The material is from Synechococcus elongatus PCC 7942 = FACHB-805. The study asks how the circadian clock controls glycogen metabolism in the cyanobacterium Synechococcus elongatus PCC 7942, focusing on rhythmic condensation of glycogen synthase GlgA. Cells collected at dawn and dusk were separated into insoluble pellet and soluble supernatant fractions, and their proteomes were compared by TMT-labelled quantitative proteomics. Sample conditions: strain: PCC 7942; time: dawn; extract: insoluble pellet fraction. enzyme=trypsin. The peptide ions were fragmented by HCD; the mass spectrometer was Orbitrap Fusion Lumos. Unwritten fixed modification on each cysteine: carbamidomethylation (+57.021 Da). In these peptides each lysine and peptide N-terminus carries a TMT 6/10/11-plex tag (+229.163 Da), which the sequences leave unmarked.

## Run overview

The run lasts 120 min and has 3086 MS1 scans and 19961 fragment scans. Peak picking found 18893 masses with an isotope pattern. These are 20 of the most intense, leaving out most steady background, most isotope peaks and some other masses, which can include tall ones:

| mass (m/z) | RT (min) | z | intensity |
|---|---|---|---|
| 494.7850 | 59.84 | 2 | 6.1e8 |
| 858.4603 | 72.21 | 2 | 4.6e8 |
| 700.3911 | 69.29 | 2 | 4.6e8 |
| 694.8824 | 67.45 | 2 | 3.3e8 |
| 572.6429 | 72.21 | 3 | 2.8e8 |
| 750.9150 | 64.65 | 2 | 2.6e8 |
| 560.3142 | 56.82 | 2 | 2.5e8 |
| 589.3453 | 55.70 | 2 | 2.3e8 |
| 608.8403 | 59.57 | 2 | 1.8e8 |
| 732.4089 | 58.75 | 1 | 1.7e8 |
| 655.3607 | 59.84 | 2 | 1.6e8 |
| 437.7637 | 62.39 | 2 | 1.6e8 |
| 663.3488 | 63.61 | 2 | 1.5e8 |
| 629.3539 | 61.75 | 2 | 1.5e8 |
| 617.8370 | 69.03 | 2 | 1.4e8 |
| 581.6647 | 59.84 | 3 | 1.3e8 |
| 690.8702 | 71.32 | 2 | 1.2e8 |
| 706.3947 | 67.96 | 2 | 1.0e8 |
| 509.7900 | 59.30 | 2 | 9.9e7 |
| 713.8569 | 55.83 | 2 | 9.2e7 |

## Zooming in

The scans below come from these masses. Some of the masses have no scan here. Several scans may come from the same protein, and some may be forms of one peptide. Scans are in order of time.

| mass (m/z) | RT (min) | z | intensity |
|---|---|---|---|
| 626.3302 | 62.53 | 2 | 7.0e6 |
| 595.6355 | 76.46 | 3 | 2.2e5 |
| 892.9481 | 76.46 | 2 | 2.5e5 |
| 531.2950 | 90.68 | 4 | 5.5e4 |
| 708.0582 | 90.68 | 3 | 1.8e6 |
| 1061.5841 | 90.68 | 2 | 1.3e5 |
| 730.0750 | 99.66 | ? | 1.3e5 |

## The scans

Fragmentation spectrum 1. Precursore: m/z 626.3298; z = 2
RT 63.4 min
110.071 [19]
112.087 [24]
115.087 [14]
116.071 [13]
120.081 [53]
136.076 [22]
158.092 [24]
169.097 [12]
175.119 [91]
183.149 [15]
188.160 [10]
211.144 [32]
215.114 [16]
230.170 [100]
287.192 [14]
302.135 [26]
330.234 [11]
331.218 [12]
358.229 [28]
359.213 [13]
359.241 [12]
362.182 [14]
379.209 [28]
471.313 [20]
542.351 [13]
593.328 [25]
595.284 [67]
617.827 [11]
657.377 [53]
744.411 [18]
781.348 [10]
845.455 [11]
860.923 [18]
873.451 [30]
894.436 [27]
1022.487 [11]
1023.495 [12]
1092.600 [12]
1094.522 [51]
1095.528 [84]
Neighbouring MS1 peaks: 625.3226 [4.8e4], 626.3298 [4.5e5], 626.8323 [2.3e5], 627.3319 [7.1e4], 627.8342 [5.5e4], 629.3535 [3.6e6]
Ion assignments:
y1 175.119
y3 379.209
y5 595.284
y7 781.348
y8 894.436
b1 287.192
b2 358.229
b3 471.313
b4 542.351
b5 657.377
b6 744.411
b7 873.451
y1-NH3 158.092
y2-NH3 215.114
y3-NH3 362.182
a2 330.234
a7 845.455
immonium R-NH3 112.087
immonium F 120.081
whole tag 230.170
Ranking:
1) GAIADSEFGR	99%

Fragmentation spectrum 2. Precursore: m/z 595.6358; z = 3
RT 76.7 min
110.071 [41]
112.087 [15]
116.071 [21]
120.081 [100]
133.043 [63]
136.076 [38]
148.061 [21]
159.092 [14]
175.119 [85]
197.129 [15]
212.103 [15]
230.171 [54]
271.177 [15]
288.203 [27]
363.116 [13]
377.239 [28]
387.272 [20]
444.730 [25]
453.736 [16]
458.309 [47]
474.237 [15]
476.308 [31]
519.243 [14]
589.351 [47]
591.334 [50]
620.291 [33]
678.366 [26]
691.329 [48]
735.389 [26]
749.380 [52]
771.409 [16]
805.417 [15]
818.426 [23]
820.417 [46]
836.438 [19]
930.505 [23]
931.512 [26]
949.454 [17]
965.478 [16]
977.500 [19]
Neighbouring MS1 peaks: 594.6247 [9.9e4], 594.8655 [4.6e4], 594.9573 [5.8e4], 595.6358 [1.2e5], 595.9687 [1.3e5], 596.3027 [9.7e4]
Ion assignments:
y1 175.119
y2 288.203
y3 387.272
y4 458.309
y5 589.351
y6 749.380
y7 820.417
y8 949.454
b1 377.239
b2 476.308
b3 591.334
b4 678.366
b5 735.389
b6 836.438
b7 965.478
y2-NH3 271.177
b6-H2O 818.426
ACM internal 363.116
immonium R-NH3 112.087
immonium F 120.081
immonium C(cam) 133.043
whole tag 230.171
Ranking:
1) FVN[Deamidated]SGTEACMAVLR	99%

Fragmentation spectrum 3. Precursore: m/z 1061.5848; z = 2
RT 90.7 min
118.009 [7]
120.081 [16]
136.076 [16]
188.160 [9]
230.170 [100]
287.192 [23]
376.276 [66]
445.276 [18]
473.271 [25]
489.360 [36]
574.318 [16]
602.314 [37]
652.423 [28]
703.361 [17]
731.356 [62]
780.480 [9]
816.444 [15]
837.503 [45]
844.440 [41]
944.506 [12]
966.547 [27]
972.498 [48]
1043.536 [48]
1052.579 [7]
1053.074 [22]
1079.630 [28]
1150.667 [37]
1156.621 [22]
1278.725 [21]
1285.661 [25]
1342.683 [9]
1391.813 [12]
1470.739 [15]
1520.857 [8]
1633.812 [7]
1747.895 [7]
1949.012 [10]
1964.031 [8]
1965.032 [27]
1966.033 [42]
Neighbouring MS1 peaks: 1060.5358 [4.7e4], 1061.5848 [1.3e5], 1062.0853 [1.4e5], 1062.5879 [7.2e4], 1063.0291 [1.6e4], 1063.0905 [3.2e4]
Ion assignments:
y1 376.276
y2 489.360
y3 652.423
y4 780.480
y5 837.503
y6 966.547
y7 1079.630
y8 1150.667
y9 1278.725
y10 1391.813
y11 1520.857
b1 287.192
b2 473.271
b3 602.314
b4 731.356
b5 844.440
b6 972.498
b7 1043.536
b8 1156.621
b9 1285.661
b10 1342.683
b11 1470.739
b12 1633.812
y12-H2O²⁺ 816.444
a2 445.276
a3 574.318
a4 703.361
a6 944.506
precursor-H2O²⁺ 1052.579
precursor-NH3²⁺ 1053.074
immonium Y 136.076
whole tag 230.170
Ranking:
1) GWEELQALEGQYLK	99%

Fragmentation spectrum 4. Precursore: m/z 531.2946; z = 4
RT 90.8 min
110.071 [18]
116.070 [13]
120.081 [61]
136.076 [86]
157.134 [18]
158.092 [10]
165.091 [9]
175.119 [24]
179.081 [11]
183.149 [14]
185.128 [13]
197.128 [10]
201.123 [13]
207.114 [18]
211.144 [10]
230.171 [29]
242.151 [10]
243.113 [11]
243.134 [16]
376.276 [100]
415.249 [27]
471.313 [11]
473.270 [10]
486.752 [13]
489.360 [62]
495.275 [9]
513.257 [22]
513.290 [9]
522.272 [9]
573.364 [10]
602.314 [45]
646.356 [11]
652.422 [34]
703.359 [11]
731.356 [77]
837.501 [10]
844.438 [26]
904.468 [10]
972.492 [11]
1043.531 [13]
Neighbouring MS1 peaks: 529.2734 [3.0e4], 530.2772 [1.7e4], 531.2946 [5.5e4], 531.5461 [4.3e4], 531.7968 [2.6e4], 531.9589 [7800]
Same neutral mass as scan 3, at another charge and at about the same time. The peaks in common include scan 3's b4, b5, b6, b7, y1, y2, y3 and y5.
Ion assignments:
y1 376.276
y2 489.360
y3 652.422
y5 837.501
b2 473.270
b3 602.314
b4 731.356
b5 844.438
b6 972.492
b7 1043.531
a4 703.359
AL-CO internal 157.134
AL internal 185.128
LQ internal 242.151
EL internal 243.134
immonium Y 136.076
whole tag 230.171
Ranking:
1) GWEELQALEGQYLK	99%

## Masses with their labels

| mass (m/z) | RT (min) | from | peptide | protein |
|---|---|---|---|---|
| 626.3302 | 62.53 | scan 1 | GAIADSEFGR | Probable anion transporting ATPase (Q31LF4) |
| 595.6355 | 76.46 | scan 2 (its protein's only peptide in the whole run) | FVN[Deamidated]SGTEACMAVLR | hemL (rests on one peptide) |
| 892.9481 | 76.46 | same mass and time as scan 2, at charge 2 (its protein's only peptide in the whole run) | FVN[Deamidated]SGTEACMAVLR | hemL (rests on one peptide) |
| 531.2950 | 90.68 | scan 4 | GWEELQALEGQYLK | Probable anion transporting ATPase (Q31LF4) |
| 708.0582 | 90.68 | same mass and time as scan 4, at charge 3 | GWEELQALEGQYLK | Probable anion transporting ATPase (Q31LF4) |
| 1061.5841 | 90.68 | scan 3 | GWEELQALEGQYLK | Probable anion transporting ATPase (Q31LF4) |
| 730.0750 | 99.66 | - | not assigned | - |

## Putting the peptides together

- Scans 1, 3 and 4: 2 peptides of Probable anion transporting ATPase (Synpcc7942_2085, Q31LF4). These scans cover residues 77-90 and 157-166 of its 358 residues.